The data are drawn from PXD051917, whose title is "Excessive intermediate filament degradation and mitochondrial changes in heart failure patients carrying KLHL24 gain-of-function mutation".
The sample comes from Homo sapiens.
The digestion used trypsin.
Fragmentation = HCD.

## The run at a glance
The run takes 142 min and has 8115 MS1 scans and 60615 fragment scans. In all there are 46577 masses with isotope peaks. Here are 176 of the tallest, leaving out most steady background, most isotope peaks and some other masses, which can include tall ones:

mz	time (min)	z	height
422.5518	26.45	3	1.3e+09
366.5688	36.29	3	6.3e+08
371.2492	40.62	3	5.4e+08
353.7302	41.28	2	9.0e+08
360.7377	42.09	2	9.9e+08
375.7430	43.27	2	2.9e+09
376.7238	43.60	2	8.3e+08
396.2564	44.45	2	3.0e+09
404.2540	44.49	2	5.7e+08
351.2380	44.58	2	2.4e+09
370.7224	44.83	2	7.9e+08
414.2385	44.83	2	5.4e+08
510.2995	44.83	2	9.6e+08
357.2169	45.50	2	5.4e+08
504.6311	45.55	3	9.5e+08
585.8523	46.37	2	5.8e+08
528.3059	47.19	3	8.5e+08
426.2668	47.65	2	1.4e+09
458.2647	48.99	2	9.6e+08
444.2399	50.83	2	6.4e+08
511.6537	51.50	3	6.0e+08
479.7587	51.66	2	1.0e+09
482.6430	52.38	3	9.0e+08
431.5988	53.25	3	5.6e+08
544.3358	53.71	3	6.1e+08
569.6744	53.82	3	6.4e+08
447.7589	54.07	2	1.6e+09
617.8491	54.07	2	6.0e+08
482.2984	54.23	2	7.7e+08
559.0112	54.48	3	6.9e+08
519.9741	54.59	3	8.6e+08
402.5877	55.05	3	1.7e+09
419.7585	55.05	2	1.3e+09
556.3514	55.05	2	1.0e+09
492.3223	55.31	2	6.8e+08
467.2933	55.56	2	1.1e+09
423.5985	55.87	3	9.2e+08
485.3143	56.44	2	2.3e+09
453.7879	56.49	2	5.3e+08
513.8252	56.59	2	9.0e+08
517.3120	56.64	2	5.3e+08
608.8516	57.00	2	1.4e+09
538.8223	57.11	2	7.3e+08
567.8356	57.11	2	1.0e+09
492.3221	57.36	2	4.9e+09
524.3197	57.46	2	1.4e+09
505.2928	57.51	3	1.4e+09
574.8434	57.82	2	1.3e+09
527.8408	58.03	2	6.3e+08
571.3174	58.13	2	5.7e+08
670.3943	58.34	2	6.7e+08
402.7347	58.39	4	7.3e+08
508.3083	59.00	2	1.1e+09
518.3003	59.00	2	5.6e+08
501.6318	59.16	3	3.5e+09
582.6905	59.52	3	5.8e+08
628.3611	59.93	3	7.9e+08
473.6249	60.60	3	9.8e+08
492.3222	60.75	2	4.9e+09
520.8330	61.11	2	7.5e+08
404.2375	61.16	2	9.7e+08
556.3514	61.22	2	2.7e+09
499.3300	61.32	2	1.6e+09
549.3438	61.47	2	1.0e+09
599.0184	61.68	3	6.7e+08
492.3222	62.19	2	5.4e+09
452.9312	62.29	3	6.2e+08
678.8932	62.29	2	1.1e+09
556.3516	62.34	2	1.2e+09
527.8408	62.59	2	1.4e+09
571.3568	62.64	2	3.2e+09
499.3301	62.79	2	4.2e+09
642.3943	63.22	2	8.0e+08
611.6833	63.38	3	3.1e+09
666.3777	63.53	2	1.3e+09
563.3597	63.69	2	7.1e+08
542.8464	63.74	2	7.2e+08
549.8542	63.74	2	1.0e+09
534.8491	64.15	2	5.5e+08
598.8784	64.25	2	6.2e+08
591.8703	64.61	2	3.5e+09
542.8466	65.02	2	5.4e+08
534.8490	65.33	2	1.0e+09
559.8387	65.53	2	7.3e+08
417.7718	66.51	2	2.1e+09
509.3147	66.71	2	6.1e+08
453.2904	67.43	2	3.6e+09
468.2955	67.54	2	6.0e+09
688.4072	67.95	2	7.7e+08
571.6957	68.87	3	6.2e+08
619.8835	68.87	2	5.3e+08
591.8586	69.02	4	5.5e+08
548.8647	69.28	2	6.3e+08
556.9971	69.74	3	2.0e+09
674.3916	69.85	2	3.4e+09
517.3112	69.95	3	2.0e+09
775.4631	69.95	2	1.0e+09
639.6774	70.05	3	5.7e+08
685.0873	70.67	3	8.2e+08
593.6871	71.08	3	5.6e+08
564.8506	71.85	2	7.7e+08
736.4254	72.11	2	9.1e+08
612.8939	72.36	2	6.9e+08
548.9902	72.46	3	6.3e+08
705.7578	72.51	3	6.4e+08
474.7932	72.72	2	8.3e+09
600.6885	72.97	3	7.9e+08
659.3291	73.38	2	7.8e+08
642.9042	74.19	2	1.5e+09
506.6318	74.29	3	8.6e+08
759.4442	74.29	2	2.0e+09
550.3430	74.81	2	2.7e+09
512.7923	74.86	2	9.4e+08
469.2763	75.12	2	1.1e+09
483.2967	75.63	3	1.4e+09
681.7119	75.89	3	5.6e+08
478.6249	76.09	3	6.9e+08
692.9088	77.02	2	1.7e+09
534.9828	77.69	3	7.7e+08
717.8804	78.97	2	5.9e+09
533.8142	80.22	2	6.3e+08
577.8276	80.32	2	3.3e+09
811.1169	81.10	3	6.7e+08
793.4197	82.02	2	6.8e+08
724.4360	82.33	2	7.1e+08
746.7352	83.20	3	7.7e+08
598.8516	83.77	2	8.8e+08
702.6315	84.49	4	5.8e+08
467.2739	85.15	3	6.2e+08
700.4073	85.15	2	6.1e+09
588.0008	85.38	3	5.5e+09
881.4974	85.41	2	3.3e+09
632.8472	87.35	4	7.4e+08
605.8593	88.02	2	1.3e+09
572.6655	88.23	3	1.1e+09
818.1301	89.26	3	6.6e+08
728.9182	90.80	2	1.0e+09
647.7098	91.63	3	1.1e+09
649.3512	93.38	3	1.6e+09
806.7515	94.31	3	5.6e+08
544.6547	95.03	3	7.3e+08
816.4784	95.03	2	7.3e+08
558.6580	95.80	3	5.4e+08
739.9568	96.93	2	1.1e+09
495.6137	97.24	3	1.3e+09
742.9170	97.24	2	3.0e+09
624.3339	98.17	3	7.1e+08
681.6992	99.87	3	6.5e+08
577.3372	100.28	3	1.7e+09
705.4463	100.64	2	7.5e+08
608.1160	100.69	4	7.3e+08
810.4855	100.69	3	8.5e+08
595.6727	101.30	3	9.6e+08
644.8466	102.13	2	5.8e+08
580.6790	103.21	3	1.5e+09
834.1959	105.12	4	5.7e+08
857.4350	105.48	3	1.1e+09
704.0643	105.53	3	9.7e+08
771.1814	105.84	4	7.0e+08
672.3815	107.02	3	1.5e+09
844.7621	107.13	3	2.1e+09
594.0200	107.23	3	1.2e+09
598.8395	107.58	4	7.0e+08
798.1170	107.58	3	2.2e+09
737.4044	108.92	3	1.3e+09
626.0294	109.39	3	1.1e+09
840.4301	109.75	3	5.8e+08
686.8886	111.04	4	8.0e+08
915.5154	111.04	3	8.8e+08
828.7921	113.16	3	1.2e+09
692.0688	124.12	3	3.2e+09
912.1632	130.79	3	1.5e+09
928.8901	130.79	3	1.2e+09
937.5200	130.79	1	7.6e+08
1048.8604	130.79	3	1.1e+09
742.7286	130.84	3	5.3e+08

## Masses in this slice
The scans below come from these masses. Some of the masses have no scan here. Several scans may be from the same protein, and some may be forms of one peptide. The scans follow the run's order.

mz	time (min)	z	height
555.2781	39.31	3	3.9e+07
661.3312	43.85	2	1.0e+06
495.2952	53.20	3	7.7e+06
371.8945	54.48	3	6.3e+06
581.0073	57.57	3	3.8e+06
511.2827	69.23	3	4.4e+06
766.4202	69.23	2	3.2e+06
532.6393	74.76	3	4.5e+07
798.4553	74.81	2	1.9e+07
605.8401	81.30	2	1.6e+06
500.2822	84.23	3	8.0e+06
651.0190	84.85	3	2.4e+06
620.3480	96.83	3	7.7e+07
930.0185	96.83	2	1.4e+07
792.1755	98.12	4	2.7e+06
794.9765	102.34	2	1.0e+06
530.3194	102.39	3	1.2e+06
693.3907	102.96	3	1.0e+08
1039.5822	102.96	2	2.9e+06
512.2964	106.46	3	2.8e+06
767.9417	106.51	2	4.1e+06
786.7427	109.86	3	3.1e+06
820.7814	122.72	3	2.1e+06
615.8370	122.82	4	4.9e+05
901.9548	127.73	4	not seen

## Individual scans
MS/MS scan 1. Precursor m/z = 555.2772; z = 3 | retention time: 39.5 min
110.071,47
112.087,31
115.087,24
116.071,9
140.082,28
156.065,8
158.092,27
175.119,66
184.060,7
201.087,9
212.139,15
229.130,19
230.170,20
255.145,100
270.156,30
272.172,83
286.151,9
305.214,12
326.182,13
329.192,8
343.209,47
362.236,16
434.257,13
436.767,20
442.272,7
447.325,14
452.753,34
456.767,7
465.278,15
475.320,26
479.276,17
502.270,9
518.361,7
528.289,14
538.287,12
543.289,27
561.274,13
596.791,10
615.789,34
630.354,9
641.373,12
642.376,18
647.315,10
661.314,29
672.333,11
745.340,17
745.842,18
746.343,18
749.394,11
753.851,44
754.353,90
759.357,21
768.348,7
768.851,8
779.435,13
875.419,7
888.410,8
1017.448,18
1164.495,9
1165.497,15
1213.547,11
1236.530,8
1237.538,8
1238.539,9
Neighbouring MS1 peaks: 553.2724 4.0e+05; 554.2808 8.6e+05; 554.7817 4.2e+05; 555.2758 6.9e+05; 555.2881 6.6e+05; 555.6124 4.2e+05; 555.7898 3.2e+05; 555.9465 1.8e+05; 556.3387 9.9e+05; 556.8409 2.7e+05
Identified fragments:
- y1, 175.119
- y2, 272.172
- y3, 343.209
- y5, 543.289
- y6, 672.333
- y7, 759.357
- y8, 888.410
- y9, 1017.448
- y11++, 615.789
- b1, 434.257
- b7++, 561.274
- b8++, 596.791
- b9++, 661.314
- y1-NH3, 158.092
- y2-NH3, 255.145
- y3-NH3, 326.182
- y11-NH3, 1213.547
- b3-NH3, 630.354
- int(EA), 201.087
- int(RE), 286.151
- immonium R-NH3, 112.087
- cleaved tag, 305.214
Proposed sequence: (tmtpro)-EGREESEAEAPR
P(correct): 0.99
Alternative assignments: -

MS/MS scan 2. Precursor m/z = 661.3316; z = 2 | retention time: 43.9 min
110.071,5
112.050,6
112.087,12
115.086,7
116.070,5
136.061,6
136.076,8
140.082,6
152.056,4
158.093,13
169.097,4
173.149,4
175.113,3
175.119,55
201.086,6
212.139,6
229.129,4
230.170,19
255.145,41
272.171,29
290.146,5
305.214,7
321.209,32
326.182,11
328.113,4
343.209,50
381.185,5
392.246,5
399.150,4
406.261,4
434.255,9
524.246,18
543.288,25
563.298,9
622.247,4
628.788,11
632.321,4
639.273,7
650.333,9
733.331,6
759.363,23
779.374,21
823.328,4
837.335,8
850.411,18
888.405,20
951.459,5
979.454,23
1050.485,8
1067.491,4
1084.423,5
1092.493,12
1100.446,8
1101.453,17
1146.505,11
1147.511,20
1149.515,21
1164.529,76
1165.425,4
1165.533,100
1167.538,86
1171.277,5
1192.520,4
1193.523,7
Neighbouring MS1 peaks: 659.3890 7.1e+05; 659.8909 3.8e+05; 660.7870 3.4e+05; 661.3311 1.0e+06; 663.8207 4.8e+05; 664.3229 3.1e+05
Relative to scan 1, this peptide measures about 342.16 Da lighter. Shared peaks include scan 1's b1, y1, y2, y3, y5, y7 and y8.
Identified fragments:
- y1, 175.119
- y2, 272.171
- y3, 343.209
- y5, 543.288
- y7, 759.363
- y8, 888.405
- b1, 434.255
- b2, 563.298
- b3, 650.333
- b4, 779.374
- b5, 850.411
- b6, 979.454
- b7, 1050.485
- y1-NH3, 158.093
- y2-NH3, 255.145
- y3-NH3, 326.182
- b3-H2O, 632.321
- a1, 406.261
- a6, 951.459
- immonium R-NH3, 112.087
- cleaved tag, 305.214
Proposed sequence: (tmtpro)-EESEAEAPR
P(correct): 0.99
Alternative assignments: -

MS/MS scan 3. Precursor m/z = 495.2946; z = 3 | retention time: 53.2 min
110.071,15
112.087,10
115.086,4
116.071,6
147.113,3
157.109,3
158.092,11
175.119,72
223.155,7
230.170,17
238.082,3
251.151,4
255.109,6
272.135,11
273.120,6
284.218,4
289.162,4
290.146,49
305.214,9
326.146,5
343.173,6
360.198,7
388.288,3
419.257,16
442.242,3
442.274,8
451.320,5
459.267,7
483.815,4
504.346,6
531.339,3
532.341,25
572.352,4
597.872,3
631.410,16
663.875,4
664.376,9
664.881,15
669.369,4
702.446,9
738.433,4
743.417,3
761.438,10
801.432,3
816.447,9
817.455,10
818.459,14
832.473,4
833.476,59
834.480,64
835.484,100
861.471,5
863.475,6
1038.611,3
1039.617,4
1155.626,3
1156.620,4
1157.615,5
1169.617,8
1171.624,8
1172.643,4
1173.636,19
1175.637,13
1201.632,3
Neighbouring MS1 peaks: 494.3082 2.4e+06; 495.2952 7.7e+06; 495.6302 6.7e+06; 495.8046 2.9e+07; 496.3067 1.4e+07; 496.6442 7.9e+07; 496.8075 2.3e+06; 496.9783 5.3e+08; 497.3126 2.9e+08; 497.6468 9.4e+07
Identified fragments:
- y1, 175.119
- y2, 290.146
- b3++, 483.815
- b5++, 597.872
- y1-H2O, 157.109
- y1-NH3, 158.092
- y2-H2O, 272.135
- y2-NH3, 273.120
- immonium R-NH3, 112.087
- cleaved tag, 305.214
Proposed sequence: (tmtpro)-K(tmtpro)TQIDDR
P(correct): 0.45
Alternative assignments: (tmtpro)-K(tmtpro)TQLDDR [0.45]
I/L variants: identical fragment masses.

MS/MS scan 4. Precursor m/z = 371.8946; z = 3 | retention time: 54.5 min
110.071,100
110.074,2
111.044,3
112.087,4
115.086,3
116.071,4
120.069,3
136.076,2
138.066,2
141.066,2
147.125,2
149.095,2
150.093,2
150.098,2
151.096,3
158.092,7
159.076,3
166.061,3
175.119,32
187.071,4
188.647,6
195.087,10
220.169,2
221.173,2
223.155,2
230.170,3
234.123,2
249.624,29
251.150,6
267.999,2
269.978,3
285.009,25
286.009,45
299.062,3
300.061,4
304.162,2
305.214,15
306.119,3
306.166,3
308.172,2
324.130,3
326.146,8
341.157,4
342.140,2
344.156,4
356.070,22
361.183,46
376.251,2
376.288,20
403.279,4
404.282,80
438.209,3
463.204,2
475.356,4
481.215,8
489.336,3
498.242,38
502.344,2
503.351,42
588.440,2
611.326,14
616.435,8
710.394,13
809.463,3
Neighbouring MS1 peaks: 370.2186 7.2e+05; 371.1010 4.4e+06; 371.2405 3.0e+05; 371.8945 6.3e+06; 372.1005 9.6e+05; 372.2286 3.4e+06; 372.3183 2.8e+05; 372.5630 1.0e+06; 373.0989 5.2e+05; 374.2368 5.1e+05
Identified fragments:
- y1, 175.119
- y2, 304.162
- y3, 361.183
- y4, 498.242
- y4++, 249.624
- y5, 611.326
- y5++, 306.166
- y6, 710.394
- b1, 404.282
- b2, 503.351
- b3, 616.435
- y1-NH3, 158.092
- y3-NH3, 344.156
- y4-NH3, 481.215
- a1, 376.288
- a2, 475.356
- a3, 588.440
- int(GE-CO), 159.076
- int(GE), 187.071
- int(HG), 195.087
- int(LH-CO), 223.155
- int(LH), 251.150
- int(HGE-H2O), 306.119
- int(LHG), 308.172
- int(HGE), 324.130
- immonium H, 110.071
- immonium R-NH3, 112.087
- cleaved tag, 305.214
Proposed sequence: (tmtpro)-VVLHGER
P(correct): 0.99
Alternative assignments: -

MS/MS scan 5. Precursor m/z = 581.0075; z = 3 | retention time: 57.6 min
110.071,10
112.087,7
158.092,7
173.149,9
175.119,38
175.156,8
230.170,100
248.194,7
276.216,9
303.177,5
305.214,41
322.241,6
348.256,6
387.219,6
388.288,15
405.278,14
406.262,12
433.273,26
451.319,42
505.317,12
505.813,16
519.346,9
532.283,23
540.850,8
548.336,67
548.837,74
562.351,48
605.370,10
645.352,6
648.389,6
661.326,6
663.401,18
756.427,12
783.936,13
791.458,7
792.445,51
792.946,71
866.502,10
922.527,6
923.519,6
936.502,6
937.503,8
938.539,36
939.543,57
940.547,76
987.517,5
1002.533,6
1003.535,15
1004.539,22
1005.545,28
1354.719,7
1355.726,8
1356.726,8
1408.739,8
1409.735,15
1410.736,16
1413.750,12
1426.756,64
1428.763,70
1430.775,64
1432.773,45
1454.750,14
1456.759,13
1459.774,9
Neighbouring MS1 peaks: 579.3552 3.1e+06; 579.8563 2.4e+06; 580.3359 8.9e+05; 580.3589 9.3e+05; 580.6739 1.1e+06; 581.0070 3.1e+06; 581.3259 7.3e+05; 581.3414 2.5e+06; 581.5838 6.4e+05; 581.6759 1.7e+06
Identified fragments:
- y1, 175.119
- y2, 303.177
- y4, 532.283
- y5, 661.326
- b1, 406.262
- b2, 519.346
- b3, 648.389
- b4++, 540.850
- b5++, 605.370
- y1-NH3, 158.092
- immonium R-NH3, 112.087
- cleaved tag, 305.214
Proposed sequence: (tmtpro)-TLEK(tmtpro)ETQQR
P(correct): 0.90
Alternative assignments: -

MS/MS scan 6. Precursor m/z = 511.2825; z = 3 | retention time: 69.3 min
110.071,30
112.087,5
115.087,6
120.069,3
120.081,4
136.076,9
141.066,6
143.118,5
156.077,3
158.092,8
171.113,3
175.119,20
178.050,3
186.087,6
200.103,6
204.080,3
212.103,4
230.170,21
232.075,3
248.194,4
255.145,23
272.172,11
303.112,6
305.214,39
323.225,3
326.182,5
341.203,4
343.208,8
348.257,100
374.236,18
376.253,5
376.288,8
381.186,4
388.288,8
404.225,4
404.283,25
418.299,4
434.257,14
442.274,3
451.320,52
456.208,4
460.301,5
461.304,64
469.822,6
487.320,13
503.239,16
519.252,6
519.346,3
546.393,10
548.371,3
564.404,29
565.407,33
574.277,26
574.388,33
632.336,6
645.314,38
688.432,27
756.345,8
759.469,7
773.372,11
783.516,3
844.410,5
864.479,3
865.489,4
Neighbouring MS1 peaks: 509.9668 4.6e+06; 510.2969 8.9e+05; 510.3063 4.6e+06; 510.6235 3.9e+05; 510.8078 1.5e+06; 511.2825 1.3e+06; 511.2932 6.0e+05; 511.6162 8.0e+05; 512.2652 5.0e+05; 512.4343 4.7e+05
Identified fragments:
- y1, 175.119
- y2, 272.172
- y3, 343.208
- y4, 503.239
- y5, 574.277
- y6, 645.314
- y7, 773.372
- y8, 844.410
- b1, 404.283
- b2, 461.304
- b3, 574.388
- b4, 688.432
- b5, 759.469
- y1-NH3, 158.092
- y2-NH3, 255.145
- y3-NH3, 326.182
- y7-NH3, 756.345
- a1, 376.288
- a3, 546.393
- int(GL-CO), 143.118
- int(GL), 171.113
- int(NA), 186.087
- int(AQ), 200.103
- int(AC(cam)-CO), 204.080
- int(AC(cam)), 232.075
- int(AAC(cam)), 303.112
- immonium R-NH3, 112.087
- cleaved tag, 305.214
Proposed sequence: (tmtpro)-VGLNAQAAC(cam)APR
P(correct): 0.99
Alternative assignments: -

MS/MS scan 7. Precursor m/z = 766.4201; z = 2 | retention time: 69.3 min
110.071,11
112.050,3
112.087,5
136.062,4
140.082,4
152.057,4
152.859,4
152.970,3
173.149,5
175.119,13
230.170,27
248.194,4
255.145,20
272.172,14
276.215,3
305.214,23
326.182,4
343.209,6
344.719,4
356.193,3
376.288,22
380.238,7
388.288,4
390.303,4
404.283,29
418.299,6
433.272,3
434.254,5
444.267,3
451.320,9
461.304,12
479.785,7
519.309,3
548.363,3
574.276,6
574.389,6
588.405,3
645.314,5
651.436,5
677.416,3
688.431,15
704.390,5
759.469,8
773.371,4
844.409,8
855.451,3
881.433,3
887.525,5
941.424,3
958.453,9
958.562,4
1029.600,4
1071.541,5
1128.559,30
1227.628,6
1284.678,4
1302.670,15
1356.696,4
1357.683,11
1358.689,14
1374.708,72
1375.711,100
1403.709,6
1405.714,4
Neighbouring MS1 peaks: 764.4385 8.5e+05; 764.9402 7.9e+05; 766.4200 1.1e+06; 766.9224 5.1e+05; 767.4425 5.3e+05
The same neutral mass as scan 6, at another charge and at about the same time. Recurring here: that scan's b5, y1, y2, y3, y5, y6, y7 and y8.
Identified fragments:
- y1, 175.119
- y2, 272.172
- y3, 343.209
- y5, 574.276
- y6, 645.314
- y7, 773.371
- y8, 844.409
- y9, 958.453
- y10, 1071.541
- y11, 1128.559
- b1, 404.283
- b2, 461.304
- b3, 574.389
- b4, 688.431
- b5, 759.469
- b6, 887.525
- b7, 958.562
- b8, 1029.600
- y2-NH3, 255.145
- y3-NH3, 326.182
- y9-NH3, 941.424
- a1, 376.288
- int(GLNA), 356.193
- immonium R-NH3, 112.087
- cleaved tag, 305.214
Proposed sequence: (tmtpro)-VGLNAQAAC(cam)APR
P(correct): 0.99
Alternative assignments: -

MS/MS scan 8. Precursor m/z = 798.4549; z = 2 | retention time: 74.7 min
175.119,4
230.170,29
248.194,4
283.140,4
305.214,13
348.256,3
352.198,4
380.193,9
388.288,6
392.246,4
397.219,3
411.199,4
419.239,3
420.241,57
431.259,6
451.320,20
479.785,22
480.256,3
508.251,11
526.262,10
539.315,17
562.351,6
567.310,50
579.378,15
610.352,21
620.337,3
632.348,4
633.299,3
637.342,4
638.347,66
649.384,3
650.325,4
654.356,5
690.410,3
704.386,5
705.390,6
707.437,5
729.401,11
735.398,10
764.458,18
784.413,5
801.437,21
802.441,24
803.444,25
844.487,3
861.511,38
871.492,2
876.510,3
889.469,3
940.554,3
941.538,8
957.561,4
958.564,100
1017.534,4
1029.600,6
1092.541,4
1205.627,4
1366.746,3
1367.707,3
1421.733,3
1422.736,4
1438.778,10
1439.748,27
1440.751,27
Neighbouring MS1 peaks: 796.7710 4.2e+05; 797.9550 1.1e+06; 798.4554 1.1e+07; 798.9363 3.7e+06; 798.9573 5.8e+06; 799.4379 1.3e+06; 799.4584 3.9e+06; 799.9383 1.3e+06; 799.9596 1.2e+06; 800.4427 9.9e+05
Identified fragments:
- y1, 451.320
- y2, 579.378
- y3, 707.437
- y4, 764.458
- y5, 861.511
- y5++, 431.259
- y6, 958.564
- y6++, 479.785
- y7, 1029.600
- b1, 420.241
- b2, 567.310
- b3, 638.347
- b4, 735.398
- b6, 889.469
- b7, 1017.534
- y2-NH3, 562.351
- y3-NH3, 690.410
- y5-NH3, 844.487
- y6-NH3, 941.538
- b3-H2O, 620.337
- a1, 392.246
- a2, 539.315
- a3, 610.352
- int(PGQ), 283.140
- int(PPGQ), 380.193
- int(PGQQ), 411.199
- int(PPGQQ), 508.251
- cleaved tag, 305.214
Proposed sequence: (tmtpro)-DFAPPGQQK(tmtpro)
P(correct): 0.99
Alternative assignments: -

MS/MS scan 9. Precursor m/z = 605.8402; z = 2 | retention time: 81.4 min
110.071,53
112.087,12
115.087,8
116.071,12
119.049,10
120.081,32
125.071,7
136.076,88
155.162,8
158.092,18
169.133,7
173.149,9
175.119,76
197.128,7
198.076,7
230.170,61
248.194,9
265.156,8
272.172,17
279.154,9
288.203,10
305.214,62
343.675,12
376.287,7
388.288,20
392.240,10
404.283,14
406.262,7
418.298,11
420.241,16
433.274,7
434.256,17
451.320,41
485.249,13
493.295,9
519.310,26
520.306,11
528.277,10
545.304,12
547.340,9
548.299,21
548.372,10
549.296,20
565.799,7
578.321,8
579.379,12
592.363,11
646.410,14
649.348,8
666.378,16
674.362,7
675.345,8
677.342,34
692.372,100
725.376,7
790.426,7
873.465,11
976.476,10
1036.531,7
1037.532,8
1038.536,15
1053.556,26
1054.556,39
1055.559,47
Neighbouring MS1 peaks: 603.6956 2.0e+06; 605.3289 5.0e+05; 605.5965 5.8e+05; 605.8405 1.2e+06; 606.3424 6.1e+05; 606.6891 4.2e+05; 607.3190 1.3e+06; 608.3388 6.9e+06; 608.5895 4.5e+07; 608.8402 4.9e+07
Identified fragments:
- y1, 175.119
- y5, 545.304
- y6, 692.372
- b1, 404.283
- b2, 519.310
- b3, 666.378
- y1-NH3, 158.092
- y5-NH3, 528.277
- y6-H2O, 674.362
- y6-NH3, 675.345
- a1, 376.287
- immonium R-NH3, 112.087
- immonium F, 120.081
- cleaved tag, 305.214
Proposed sequence: (tmtpro)-VDFPSSVR
P(correct): 0.55
Alternative assignments: none of these [0.45]

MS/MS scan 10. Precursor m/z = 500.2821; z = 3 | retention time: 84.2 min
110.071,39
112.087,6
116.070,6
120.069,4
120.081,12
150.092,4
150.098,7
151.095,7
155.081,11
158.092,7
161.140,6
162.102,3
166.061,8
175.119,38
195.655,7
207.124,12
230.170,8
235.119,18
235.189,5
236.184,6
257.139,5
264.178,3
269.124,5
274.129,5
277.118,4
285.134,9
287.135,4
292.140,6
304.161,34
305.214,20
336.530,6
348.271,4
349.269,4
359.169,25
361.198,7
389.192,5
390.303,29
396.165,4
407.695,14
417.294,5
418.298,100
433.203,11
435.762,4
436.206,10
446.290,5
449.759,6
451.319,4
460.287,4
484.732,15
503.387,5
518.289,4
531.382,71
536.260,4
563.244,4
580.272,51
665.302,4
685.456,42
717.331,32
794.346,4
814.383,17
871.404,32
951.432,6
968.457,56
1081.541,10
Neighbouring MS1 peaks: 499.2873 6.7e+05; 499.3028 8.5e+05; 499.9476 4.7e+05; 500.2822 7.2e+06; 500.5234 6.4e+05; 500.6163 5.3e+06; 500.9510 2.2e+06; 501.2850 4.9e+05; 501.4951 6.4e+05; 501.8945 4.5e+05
Identified fragments:
- y1, 175.119
- y2, 304.161
- y3, 433.203
- y4, 580.272
- y5, 717.331
- y5++, 359.169
- y6, 814.383
- y6++, 407.695
- y7, 871.404
- y7++, 436.206
- y8, 968.457
- y8++, 484.732
- y9, 1081.541
- b1, 418.298
- b2, 531.382
- b4, 685.456
- b6++, 460.287
- y1-NH3, 158.092
- y2-NH3, 287.135
- y4-NH3, 563.244
- y8-NH3, 951.432
- a1, 390.303
- a2, 503.387
- int(PG), 155.081
- int(PH-CO), 207.124
- int(PH), 235.119
- int(HF-CO), 257.139
- int(FE), 277.118
- int(HF), 285.134
- int(GPH), 292.140
- int(PGPH), 389.192
- int(PGPHF), 536.260
- int(PGPHFE), 665.302
- immonium H, 110.071
- immonium R-NH3, 112.087
- immonium F, 120.081
- cleaved tag, 305.214
Proposed sequence: (tmtpro)-ILPGPHFEER
P(correct): 0.99
Alternative assignments: -

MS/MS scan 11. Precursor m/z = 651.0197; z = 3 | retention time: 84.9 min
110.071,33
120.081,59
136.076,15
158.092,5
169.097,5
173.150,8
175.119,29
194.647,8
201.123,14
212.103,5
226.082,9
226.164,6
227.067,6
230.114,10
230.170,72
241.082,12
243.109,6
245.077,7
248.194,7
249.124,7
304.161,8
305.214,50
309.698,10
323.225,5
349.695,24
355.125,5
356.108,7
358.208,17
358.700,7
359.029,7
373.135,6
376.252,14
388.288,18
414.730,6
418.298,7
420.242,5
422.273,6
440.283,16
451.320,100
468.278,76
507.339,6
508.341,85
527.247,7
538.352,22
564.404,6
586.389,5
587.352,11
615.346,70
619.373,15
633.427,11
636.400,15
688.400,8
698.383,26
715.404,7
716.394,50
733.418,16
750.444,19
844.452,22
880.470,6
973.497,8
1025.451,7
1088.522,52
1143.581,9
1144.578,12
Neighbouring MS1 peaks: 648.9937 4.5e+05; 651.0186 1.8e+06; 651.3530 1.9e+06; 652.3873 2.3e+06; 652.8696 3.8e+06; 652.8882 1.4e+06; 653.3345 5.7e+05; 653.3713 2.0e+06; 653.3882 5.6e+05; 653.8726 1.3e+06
Identified fragments:
- y1, 451.320
- y1++, 226.164
- y2, 508.341
- y3, 636.400
- y4, 750.444
- b1, 468.278
- b2, 615.346
- b3, 716.394
- b4, 844.452
- b5, 973.497
- b6, 1088.522
- y3-NH3, 619.373
- y4-NH3, 733.418
- b3-H2O, 698.383
- a1, 440.283
- a2, 587.352
- a3, 688.400
- int(TQ-H2O), 212.103
- int(ED-H2O), 227.067
- int(TQ), 230.114
- int(NQ), 243.109
- int(ED), 245.077
- int(FT), 249.124
- int(QED-H2O), 355.125
- int(QED), 373.135
- immonium F, 120.081
- immonium Y, 136.076
- cleaved tag, 305.214
Proposed sequence: (tmtpro)-YFTQEDINQGK(tmtpro)
P(correct): 0.99
Alternative assignments: -

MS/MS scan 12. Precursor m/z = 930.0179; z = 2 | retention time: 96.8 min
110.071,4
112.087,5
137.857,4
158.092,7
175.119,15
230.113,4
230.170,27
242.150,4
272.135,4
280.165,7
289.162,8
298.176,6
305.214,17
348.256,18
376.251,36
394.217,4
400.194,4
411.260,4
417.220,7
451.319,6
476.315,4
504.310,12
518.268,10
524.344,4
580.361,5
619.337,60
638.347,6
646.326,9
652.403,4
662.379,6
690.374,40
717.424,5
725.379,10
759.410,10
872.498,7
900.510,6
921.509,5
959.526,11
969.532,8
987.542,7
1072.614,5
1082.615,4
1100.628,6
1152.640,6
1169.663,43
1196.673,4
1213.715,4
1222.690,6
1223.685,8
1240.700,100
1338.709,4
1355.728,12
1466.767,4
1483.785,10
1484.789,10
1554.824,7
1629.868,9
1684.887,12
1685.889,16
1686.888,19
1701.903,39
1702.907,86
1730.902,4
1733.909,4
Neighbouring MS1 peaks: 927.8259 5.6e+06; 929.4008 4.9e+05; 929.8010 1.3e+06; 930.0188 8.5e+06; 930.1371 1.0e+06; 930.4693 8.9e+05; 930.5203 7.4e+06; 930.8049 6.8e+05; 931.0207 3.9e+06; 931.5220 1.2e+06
Identified fragments:
- y1, 175.119
- y3, 289.162
- y4, 417.220
- y5, 518.268
- y6, 646.326
- y7, 759.410
- y8, 872.498
- y9, 959.526
- y10, 1072.614
- y11, 1169.663
- y12, 1240.700
- y13, 1355.728
- y14, 1483.785
- b1, 376.251
- b2, 504.310
- b3, 619.337
- b4, 690.374
- b6, 900.510
- b7, 987.542
- b8, 1100.628
- b9, 1213.715
- y1-NH3, 158.092
- y3-NH3, 272.135
- y4-NH3, 400.194
- y11-NH3, 1152.640
- y12-H2O, 1222.690
- y12-NH3, 1223.685
- y13-NH3, 1338.709
- y14-NH3, 1466.767
- b7-H2O, 969.532
- b8-H2O, 1082.615
- b9-NH3, 1196.673
- a1, 348.256
- a2, 476.315
- a4, 662.379
- precursor-NH3++, 921.509
- int(QT), 230.113
- int(LQ), 242.150
- int(PLS-H2O), 280.165
- int(PLS), 298.176
- int(PLSL), 411.260
- int(PLSLL), 524.344
- int(PLSLLQ), 652.403
- immonium R-NH3, 112.087
- cleaved tag, 305.214
- y14 isotope, 1484.789
Proposed sequence: (tmtpro)-AQDAPLSLLQTQGGR
P(correct): 0.99
Alternative assignments: -

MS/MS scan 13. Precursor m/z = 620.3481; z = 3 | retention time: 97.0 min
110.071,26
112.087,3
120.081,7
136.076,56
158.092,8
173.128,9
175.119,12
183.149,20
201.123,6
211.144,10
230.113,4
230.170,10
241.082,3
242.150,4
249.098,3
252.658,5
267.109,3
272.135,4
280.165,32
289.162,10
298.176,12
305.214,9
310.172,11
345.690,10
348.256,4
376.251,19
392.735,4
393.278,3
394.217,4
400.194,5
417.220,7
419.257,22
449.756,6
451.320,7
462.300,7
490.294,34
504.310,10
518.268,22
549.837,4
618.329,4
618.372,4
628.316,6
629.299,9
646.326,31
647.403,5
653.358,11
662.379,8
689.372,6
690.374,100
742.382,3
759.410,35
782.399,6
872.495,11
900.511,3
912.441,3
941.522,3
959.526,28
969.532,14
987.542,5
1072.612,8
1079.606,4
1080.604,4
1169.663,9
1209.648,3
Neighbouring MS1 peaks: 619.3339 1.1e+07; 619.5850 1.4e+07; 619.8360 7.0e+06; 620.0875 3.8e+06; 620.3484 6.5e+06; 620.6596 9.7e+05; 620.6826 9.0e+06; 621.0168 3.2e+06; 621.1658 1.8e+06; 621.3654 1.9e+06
The same neutral mass as scan 12, at another charge and at about the same time. Recurring here: scan 12's y4, y5, y6, y7, y8, y9, y10 and y11.
Identified fragments:
- y1, 175.119
- y3, 289.162
- y4, 417.220
- y5, 518.268
- y6, 646.326
- y7, 759.410
- y8, 872.495
- y9, 959.526
- y10, 1072.612
- y11, 1169.663
- b1, 376.251
- b2, 504.310
- b4, 690.374
- b6, 900.511
- b7, 987.542
- y1-NH3, 158.092
- y3-NH3, 272.135
- y4-NH3, 400.194
- y6-H2O, 628.316
- y6-NH3, 629.299
- y9-H2O, 941.522
- b7-H2O, 969.532
- a1, 348.256
- a4, 662.379
- int(LS-CO), 173.128
- int(PL-CO), 183.149
- int(LS), 201.123
- int(PL), 211.144
- int(QT), 230.113
- int(LQ), 242.150
- int(PLS-H2O), 280.165
- int(PLS), 298.176
- immonium R-NH3, 112.087
- cleaved tag, 305.214
Proposed sequence: (tmtpro)-AQDAPLSLLQTQGGR
P(correct): 0.99
Alternative assignments: -

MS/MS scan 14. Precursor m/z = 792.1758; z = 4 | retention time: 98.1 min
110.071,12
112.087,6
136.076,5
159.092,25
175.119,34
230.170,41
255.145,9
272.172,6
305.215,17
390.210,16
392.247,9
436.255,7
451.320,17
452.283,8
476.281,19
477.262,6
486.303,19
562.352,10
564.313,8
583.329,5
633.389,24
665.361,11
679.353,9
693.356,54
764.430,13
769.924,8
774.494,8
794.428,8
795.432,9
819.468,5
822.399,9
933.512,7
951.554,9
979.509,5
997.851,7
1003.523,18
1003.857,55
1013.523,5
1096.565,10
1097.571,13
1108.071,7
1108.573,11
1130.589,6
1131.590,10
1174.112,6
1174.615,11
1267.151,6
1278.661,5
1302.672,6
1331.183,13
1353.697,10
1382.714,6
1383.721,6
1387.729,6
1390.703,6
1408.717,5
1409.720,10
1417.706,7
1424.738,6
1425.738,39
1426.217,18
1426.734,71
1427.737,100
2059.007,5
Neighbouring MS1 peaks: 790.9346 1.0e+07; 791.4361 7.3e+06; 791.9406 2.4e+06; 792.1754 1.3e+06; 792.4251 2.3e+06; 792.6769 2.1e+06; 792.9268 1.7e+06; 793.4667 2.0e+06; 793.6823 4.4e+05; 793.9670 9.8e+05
Identified fragments:
- y1, 175.119
- y3, 390.210
- y5, 951.554
- y5++, 476.281
- y7++, 583.329
- y17++, 1174.112
- y18++, 1267.151
- y19++, 1302.672
- y20++, 1331.183
- y21++, 1387.729
- b1, 392.247
- b3, 562.352
- b4, 633.389
- b5, 819.468
- b6, 933.512
- b17++, 1108.071
- y16-NH3++, 1108.573
- immonium R-NH3, 112.087
- immonium W, 159.092
- cleaved tag, 305.215
- y17++ isotope, 1174.615
Proposed sequence: (tmtpro)-SLGAWNLENLRSPEEVDK(tmtpro)ESQR
P(correct): 0.90
Alternative assignments: -

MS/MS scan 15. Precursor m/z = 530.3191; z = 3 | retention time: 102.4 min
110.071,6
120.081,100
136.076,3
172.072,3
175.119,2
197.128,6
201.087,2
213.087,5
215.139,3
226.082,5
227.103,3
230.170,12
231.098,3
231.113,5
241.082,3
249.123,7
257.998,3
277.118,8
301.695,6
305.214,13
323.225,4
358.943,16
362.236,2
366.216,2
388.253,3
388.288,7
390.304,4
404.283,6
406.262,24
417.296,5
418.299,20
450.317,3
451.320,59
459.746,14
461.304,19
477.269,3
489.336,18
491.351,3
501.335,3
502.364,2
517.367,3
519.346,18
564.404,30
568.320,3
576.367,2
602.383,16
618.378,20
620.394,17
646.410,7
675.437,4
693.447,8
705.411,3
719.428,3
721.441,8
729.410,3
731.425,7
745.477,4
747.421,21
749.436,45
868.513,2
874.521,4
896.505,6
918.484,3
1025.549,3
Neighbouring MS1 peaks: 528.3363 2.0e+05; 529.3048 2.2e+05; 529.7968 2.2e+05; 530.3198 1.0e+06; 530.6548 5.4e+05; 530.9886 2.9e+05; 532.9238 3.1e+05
Identified fragments:
- y1, 451.320
- y2, 564.404
- y3, 693.447
- b1, 406.262
- b2, 519.346
- b3, 620.394
- b4, 749.436
- b5, 896.505
- b6, 1025.549
- y3-H2O, 675.437
- b2-H2O, 501.335
- b3-H2O, 602.383
- b4-H2O, 731.425
- a2, 491.351
- a4, 721.441
- a5, 868.513
- int(IT-H2O), 197.128
- int(TE-H2O), 213.087
- int(IT), 215.139
- int(TE), 231.098
- int(EF-CO), 249.123
- int(EF), 277.118
- immonium F, 120.081
- cleaved tag, 305.214
Proposed sequence: (tmtpro)-TITEFELK(tmtpro)
P(correct): 0.99
Alternative assignments: -

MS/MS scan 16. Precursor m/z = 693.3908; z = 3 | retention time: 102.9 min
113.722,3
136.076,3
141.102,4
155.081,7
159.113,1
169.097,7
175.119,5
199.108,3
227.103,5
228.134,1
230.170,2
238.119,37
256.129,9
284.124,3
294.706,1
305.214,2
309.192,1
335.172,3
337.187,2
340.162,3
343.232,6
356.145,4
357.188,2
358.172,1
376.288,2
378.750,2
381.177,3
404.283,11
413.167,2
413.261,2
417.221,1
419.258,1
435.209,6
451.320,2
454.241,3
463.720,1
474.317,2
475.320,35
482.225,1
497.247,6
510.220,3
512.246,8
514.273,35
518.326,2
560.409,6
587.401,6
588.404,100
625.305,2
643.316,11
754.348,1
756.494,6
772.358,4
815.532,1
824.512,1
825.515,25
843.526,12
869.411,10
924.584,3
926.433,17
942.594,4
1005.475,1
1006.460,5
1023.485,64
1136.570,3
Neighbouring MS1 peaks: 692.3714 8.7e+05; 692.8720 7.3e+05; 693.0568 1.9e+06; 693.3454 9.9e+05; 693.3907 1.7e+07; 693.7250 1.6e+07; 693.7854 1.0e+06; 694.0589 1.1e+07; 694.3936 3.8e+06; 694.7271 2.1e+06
Identified fragments:
- y1, 175.119
- y4, 417.221
- y5, 514.273
- y6, 643.316
- y7, 772.358
- y8, 869.411
- y8++, 435.209
- y9, 926.433
- y9++, 463.720
- y10, 1023.485
- y10++, 512.246
- y11, 1136.570
- b1, 404.283
- b2, 475.320
- b3, 588.404
- b5, 756.494
- b6, 843.526
- b7, 942.594
- y5-NH3, 497.247
- y6-H2O, 625.305
- y7-H2O, 754.348
- y10-H2O, 1005.475
- y10-NH3, 1006.460
- b6-H2O, 825.515
- b7-H2O, 924.584
- a1, 376.288
- a3, 560.409
- a6, 815.532
- int(PA-CO), 141.102
- int(PG), 155.081
- int(PA), 169.097
- int(PE-CO), 199.108
- int(PE), 227.103
- int(PAS-H2O), 238.119
- int(PAS), 256.129
- int(GPE), 284.124
- int(PGGQ), 340.162
- int(PEE), 356.145
- int(PGPE), 381.177
- int(GPEE), 413.167
- int(PGPEE), 510.220
- cleaved tag, 305.214
Proposed sequence: (tmtpro)-VAIPASVLPGPEEPGGQR
P(correct): 0.99
Alternative assignments: -

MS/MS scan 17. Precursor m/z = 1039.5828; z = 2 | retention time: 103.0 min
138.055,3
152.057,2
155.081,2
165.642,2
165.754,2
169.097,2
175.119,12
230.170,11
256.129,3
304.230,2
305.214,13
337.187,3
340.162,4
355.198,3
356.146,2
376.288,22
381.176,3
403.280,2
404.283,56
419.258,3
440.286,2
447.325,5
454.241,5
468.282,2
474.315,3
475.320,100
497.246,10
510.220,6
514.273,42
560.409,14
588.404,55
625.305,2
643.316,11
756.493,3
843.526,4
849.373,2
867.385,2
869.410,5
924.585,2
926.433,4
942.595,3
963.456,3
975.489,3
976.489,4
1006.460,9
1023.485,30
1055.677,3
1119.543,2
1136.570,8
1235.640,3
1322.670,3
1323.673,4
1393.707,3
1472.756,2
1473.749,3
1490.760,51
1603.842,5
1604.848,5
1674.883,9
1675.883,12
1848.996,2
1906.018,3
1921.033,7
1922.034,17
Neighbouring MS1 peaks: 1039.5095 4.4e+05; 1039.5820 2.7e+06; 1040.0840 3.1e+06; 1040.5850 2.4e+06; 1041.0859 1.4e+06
The same neutral mass as scan 16, at another charge and at about the same time. The peaks in common include scan 16's b7, y1, y5, y6, y8, y9, y10 and y11.
Identified fragments:
- y1, 175.119
- y5, 514.273
- y6, 643.316
- y8, 869.410
- y9, 926.433
- y10, 1023.485
- y11, 1136.570
- y12, 1235.640
- y13, 1322.670
- y14, 1393.707
- y15, 1490.760
- y16, 1603.842
- y17, 1674.883
- b1, 404.283
- b2, 475.320
- b3, 588.404
- b5, 756.493
- b6, 843.526
- b7, 942.595
- b8, 1055.677
- y5-NH3, 497.246
- y6-H2O, 625.305
- y10-NH3, 1006.460
- y11-NH3, 1119.543
- y15-H2O, 1472.756
- b7-H2O, 924.585
- a1, 376.288
- a2, 447.325
- a3, 560.409
- int(PG), 155.081
- int(PA), 169.097
- int(PAS), 256.129
- int(PGGQ), 340.162
- int(PASV), 355.198
- int(PEE), 356.146
- int(PGPE), 381.176
- int(PASVL), 468.282
- int(PGPEE), 510.220
- cleaved tag, 305.214
- y13 isotope, 1323.673
- y16 isotope, 1604.848
- y17 isotope, 1675.883
Proposed sequence: (tmtpro)-VAIPASVLPGPEEPGGQR
P(correct): 0.99
Alternative assignments: -

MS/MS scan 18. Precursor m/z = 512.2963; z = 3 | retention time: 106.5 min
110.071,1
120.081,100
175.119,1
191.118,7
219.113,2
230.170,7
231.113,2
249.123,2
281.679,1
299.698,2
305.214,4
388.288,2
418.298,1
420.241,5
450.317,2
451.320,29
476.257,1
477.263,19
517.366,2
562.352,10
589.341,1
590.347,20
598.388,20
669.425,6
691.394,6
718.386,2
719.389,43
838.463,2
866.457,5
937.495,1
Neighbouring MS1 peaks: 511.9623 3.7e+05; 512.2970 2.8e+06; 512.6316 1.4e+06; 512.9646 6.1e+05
Identified fragments:
- y1, 451.320
- y2, 598.388
- y2++, 299.698
- y3, 669.425
- b1, 420.241
- b2, 477.263
- b3, 590.347
- b4, 719.389
- b5, 866.457
- b6, 937.495
- a3, 562.352
- a4, 691.394
- a5, 838.463
- int(FA-CO), 191.118
- int(FA), 219.113
- immonium F, 120.081
- cleaved tag, 305.214
Proposed sequence: (tmtpro)-DGIEFAFK(tmtpro)
P(correct): 0.99
Alternative assignments: -

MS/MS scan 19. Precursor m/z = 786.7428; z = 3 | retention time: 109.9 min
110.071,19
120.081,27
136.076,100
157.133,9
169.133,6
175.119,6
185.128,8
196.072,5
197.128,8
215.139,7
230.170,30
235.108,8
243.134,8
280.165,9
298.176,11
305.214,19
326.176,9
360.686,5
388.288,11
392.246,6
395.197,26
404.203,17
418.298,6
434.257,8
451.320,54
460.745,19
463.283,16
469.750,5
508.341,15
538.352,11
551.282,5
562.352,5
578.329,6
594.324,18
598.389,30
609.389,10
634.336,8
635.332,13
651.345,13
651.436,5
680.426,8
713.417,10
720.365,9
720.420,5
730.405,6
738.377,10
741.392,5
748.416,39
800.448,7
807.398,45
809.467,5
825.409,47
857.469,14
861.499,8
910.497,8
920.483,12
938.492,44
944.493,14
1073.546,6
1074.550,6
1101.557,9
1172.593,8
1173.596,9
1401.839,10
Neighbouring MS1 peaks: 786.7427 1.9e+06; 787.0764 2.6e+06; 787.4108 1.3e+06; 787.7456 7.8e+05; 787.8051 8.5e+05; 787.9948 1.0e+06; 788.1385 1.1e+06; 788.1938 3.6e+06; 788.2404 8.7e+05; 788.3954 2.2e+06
Identified fragments:
- y1, 451.320
- y2, 598.389
- y3, 713.417
- y4, 800.448
- y5, 857.469
- y6, 944.493
- y7, 1073.546
- b1, 392.246
- b2, 463.283
- b3, 594.324
- b4, 651.345
- b5, 738.377
- b6, 825.409
- b7, 938.492
- b8, 1101.557
- b9, 1172.593
- b5-H2O, 720.365
- b6-H2O, 807.398
- b7-H2O, 920.483
- a7, 910.497
- int(AL-CO), 157.133
- int(AL), 185.128
- int(LE-CO), 215.139
- int(YA), 235.108
- int(LE), 243.134
- immonium F, 120.081
- immonium Y, 136.076
- cleaved tag, 305.214
- y7 isotope, 1074.550
- b9 isotope, 1173.596
Proposed sequence: (tmtpro)-SAMGSSLYALESGSDFK(tmtpro)
P(correct): 0.99
Alternative assignments: -

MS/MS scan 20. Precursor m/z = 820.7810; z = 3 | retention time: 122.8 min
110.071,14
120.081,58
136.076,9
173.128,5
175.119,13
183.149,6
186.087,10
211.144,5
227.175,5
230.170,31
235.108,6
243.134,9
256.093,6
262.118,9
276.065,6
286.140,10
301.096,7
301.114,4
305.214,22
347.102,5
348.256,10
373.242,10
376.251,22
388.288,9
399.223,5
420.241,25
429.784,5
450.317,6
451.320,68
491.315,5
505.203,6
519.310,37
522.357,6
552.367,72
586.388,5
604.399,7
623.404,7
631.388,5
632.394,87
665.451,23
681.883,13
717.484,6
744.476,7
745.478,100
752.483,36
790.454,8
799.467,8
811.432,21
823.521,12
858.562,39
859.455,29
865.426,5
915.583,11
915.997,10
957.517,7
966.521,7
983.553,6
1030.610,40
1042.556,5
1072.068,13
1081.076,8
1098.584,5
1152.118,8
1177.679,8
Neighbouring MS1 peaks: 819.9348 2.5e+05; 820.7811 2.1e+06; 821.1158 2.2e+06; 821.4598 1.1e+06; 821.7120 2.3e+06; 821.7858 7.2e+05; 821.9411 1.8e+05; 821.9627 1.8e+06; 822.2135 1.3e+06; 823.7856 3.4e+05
Identified fragments:
- y1, 451.320
- y2, 552.367
- y3, 665.451
- y4, 752.483
- y5, 823.521
- y6, 983.553
- y7, 1098.584
- b1, 420.241
- b2, 519.310
- b3, 632.394
- b4, 745.478
- b5, 858.562
- b6, 915.583
- b7, 1030.610
- b8, 1177.679
- y6-NH3, 966.521
- a2, 491.315
- a3, 604.399
- a4, 717.484
- int(NA), 186.087
- int(IL), 227.175
- int(FN), 262.118
- int(DC(cam)), 276.065
- int(LGD), 286.140
- int(NAD), 301.114
- int(ADC(cam)), 347.102
- int(LLGD), 399.223
- immonium F, 120.081
- cleaved tag, 305.214
Proposed sequence: (tmtpro)-DVILLGDFNADC(cam)ASLTK(tmtpro)
P(correct): 0.99
Alternative assignments: -

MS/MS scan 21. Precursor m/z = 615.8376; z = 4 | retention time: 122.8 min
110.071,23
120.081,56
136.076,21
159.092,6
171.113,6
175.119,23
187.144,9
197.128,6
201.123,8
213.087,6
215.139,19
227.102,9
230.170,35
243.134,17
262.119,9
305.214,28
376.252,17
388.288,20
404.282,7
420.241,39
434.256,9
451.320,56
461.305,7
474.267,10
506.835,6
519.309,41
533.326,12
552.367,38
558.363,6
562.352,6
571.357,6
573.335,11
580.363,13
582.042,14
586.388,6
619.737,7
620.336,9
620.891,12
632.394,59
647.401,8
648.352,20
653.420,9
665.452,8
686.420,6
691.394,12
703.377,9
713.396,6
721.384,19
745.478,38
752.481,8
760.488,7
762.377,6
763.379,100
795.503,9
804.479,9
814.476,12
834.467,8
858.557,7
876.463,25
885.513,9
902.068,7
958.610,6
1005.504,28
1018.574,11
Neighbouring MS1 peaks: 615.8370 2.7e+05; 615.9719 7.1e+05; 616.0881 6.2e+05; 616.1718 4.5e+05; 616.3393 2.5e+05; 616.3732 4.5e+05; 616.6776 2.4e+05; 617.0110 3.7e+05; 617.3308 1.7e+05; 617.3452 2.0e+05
Same neutral mass as scan 20, in a different charge state and at about the same time. Shared peaks include that scan's b2, b3, b4, b5, y1, y2, y3 and y4.
Identified fragments:
- y1, 451.320
- y2, 552.367
- y3, 665.452
- y4, 752.481
- b1, 420.241
- b2, 519.309
- b3, 632.394
- b4, 745.478
- b5, 858.557
- immonium F, 120.081
- cleaved tag, 305.214
Proposed sequence: (tmtpro)-DVILLGDFNADC(cam)ASLTK(tmtpro)
P(correct): 0.99
Alternative assignments: -
Further peaks fit a co-eluting peptide: (tmtpro)-EWTLEAGALVLADR (3+, m/z 616.68): y1 175.119, y4 474.267, y5 573.335, b2 620.336, y6 686.420, b3 721.384, y8 814.476, b4 834.467, y9 885.513

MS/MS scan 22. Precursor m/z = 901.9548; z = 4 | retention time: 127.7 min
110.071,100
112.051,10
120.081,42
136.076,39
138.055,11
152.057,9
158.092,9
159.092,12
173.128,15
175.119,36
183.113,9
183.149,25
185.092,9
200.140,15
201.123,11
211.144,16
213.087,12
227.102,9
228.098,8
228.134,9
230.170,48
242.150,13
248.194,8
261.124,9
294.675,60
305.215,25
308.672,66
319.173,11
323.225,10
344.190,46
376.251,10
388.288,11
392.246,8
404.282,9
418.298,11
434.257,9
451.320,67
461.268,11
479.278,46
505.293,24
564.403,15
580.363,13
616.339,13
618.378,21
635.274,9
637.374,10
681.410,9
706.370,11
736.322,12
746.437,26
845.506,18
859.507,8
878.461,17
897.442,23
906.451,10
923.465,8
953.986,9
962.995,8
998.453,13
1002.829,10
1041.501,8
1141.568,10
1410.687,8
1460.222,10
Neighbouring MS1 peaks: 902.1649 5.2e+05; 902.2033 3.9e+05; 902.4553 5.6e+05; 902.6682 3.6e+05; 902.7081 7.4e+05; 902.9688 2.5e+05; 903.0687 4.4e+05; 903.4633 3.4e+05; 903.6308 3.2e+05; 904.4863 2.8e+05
Identified fragments:
- y1, 175.119
- y3, 319.173
- y7, 635.274
- y8, 736.322
- y10, 998.453
- b14++, 906.451
- b15++, 962.995
- y1-NH3, 158.092
- b15-H2O++, 953.986
- int(LGG), 228.134
- int(ALG), 242.150
- immonium H, 110.071
- immonium F, 120.081
- immonium Y, 136.076
- cleaved tag, 305.215
Proposed sequence: (tmtpro)-YLAEFPDHLGGGYSIVALGNDIYVTGGSDGSR
P(correct): 0.70
Alternative assignments: none of these [0.30]

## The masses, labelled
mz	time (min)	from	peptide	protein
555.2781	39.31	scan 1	(tmtpro)-EGREESEAEAPR	NES
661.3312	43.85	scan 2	(tmtpro)-EESEAEAPR	NES
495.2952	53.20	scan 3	(tmtpro)-K(tmtpro)TQIDDR (I or L uncertain)	STAG1 (or a close relative)
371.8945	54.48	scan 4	(tmtpro)-VVLHGER	DNASE1L1
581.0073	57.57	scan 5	(tmtpro)-TLEK(tmtpro)ETQQR	NES
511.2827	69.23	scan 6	(tmtpro)-VGLNAQAAC(cam)APR	NES
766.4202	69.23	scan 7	(tmtpro)-VGLNAQAAC(cam)APR	NES
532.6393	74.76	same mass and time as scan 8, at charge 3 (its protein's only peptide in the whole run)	(tmtpro)-DFAPPGQQK(tmtpro)	TMEM109 (rests on one peptide)
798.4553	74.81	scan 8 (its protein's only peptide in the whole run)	(tmtpro)-DFAPPGQQK(tmtpro)	TMEM109 (rests on one peptide)
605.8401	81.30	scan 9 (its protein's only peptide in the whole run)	(tmtpro)-VDFPSSVR (uncertain)	RFC5, if the peptide is right (rests on one peptide)
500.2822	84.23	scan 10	(tmtpro)-ILPGPHFEER	VPS33A
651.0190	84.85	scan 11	(tmtpro)-YFTQEDINQGK(tmtpro)	FRAS1 (or a close relative)
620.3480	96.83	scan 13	(tmtpro)-AQDAPLSLLQTQGGR	NES
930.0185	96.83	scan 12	(tmtpro)-AQDAPLSLLQTQGGR	NES
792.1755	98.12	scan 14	(tmtpro)-SLGAWNLENLRSPEEVDK(tmtpro)ESQR	NES
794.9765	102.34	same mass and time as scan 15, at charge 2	(tmtpro)-TITEFELK(tmtpro)	FRAS1 (or a close relative)
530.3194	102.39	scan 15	(tmtpro)-TITEFELK(tmtpro)	FRAS1 (or a close relative)
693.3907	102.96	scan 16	(tmtpro)-VAIPASVLPGPEEPGGQR	NES
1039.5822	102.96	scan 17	(tmtpro)-VAIPASVLPGPEEPGGQR	NES
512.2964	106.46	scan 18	(tmtpro)-DGIEFAFK(tmtpro)	STAG1 (or a close relative)
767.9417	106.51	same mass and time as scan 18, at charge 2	(tmtpro)-DGIEFAFK(tmtpro)	STAG1 (or a close relative)
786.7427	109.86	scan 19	(tmtpro)-SAMGSSLYALESGSDFK(tmtpro)	FRAS1
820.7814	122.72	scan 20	(tmtpro)-DVILLGDFNADC(cam)ASLTK(tmtpro)	DNASE1L1
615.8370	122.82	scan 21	(tmtpro)-DVILLGDFNADC(cam)ASLTK(tmtpro)	DNASE1L1
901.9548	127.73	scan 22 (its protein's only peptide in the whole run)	(tmtpro)-YLAEFPDHLGGGYSIVALGNDIYVTGGSDGSR (uncertain)	KLHL21, if the peptide is right (rests on one peptide)

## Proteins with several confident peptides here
- Scans 1, 2, 5, 6, 7, 12, 13, 14, 16 and 17: 7 peptides of Nestin (NES, P48681). These scans cover residues 149-160, 407-421, 434-451, 757-765, 894-915 and 1170-1181 of its 1621 residues.
- Scans 3 and 18: 2 peptides of Cohesin subunit SA-1 (STAG1, Q8WVM7). These scans cover residues 558-564 and 980-987 of its 1258 residues. Each could also come from a close relative.
- Scans 4, 20 and 21: 2 peptides of Deoxyribonuclease-1-like 1 (DNASE1L1, P49184). These scans cover residues 176-192 and 229-235 of its 302 residues.
- Scans 11, 15 and 19: 3 peptides of Isoform 2 of Extracellular matrix organizing protein FRAS1 (FRAS1, Q86XX4-2). These scans cover residues 1528-1538, 2329-2336 and 2716-2732 of its 4012 residues. 2 of the peptides could also come from a close relative.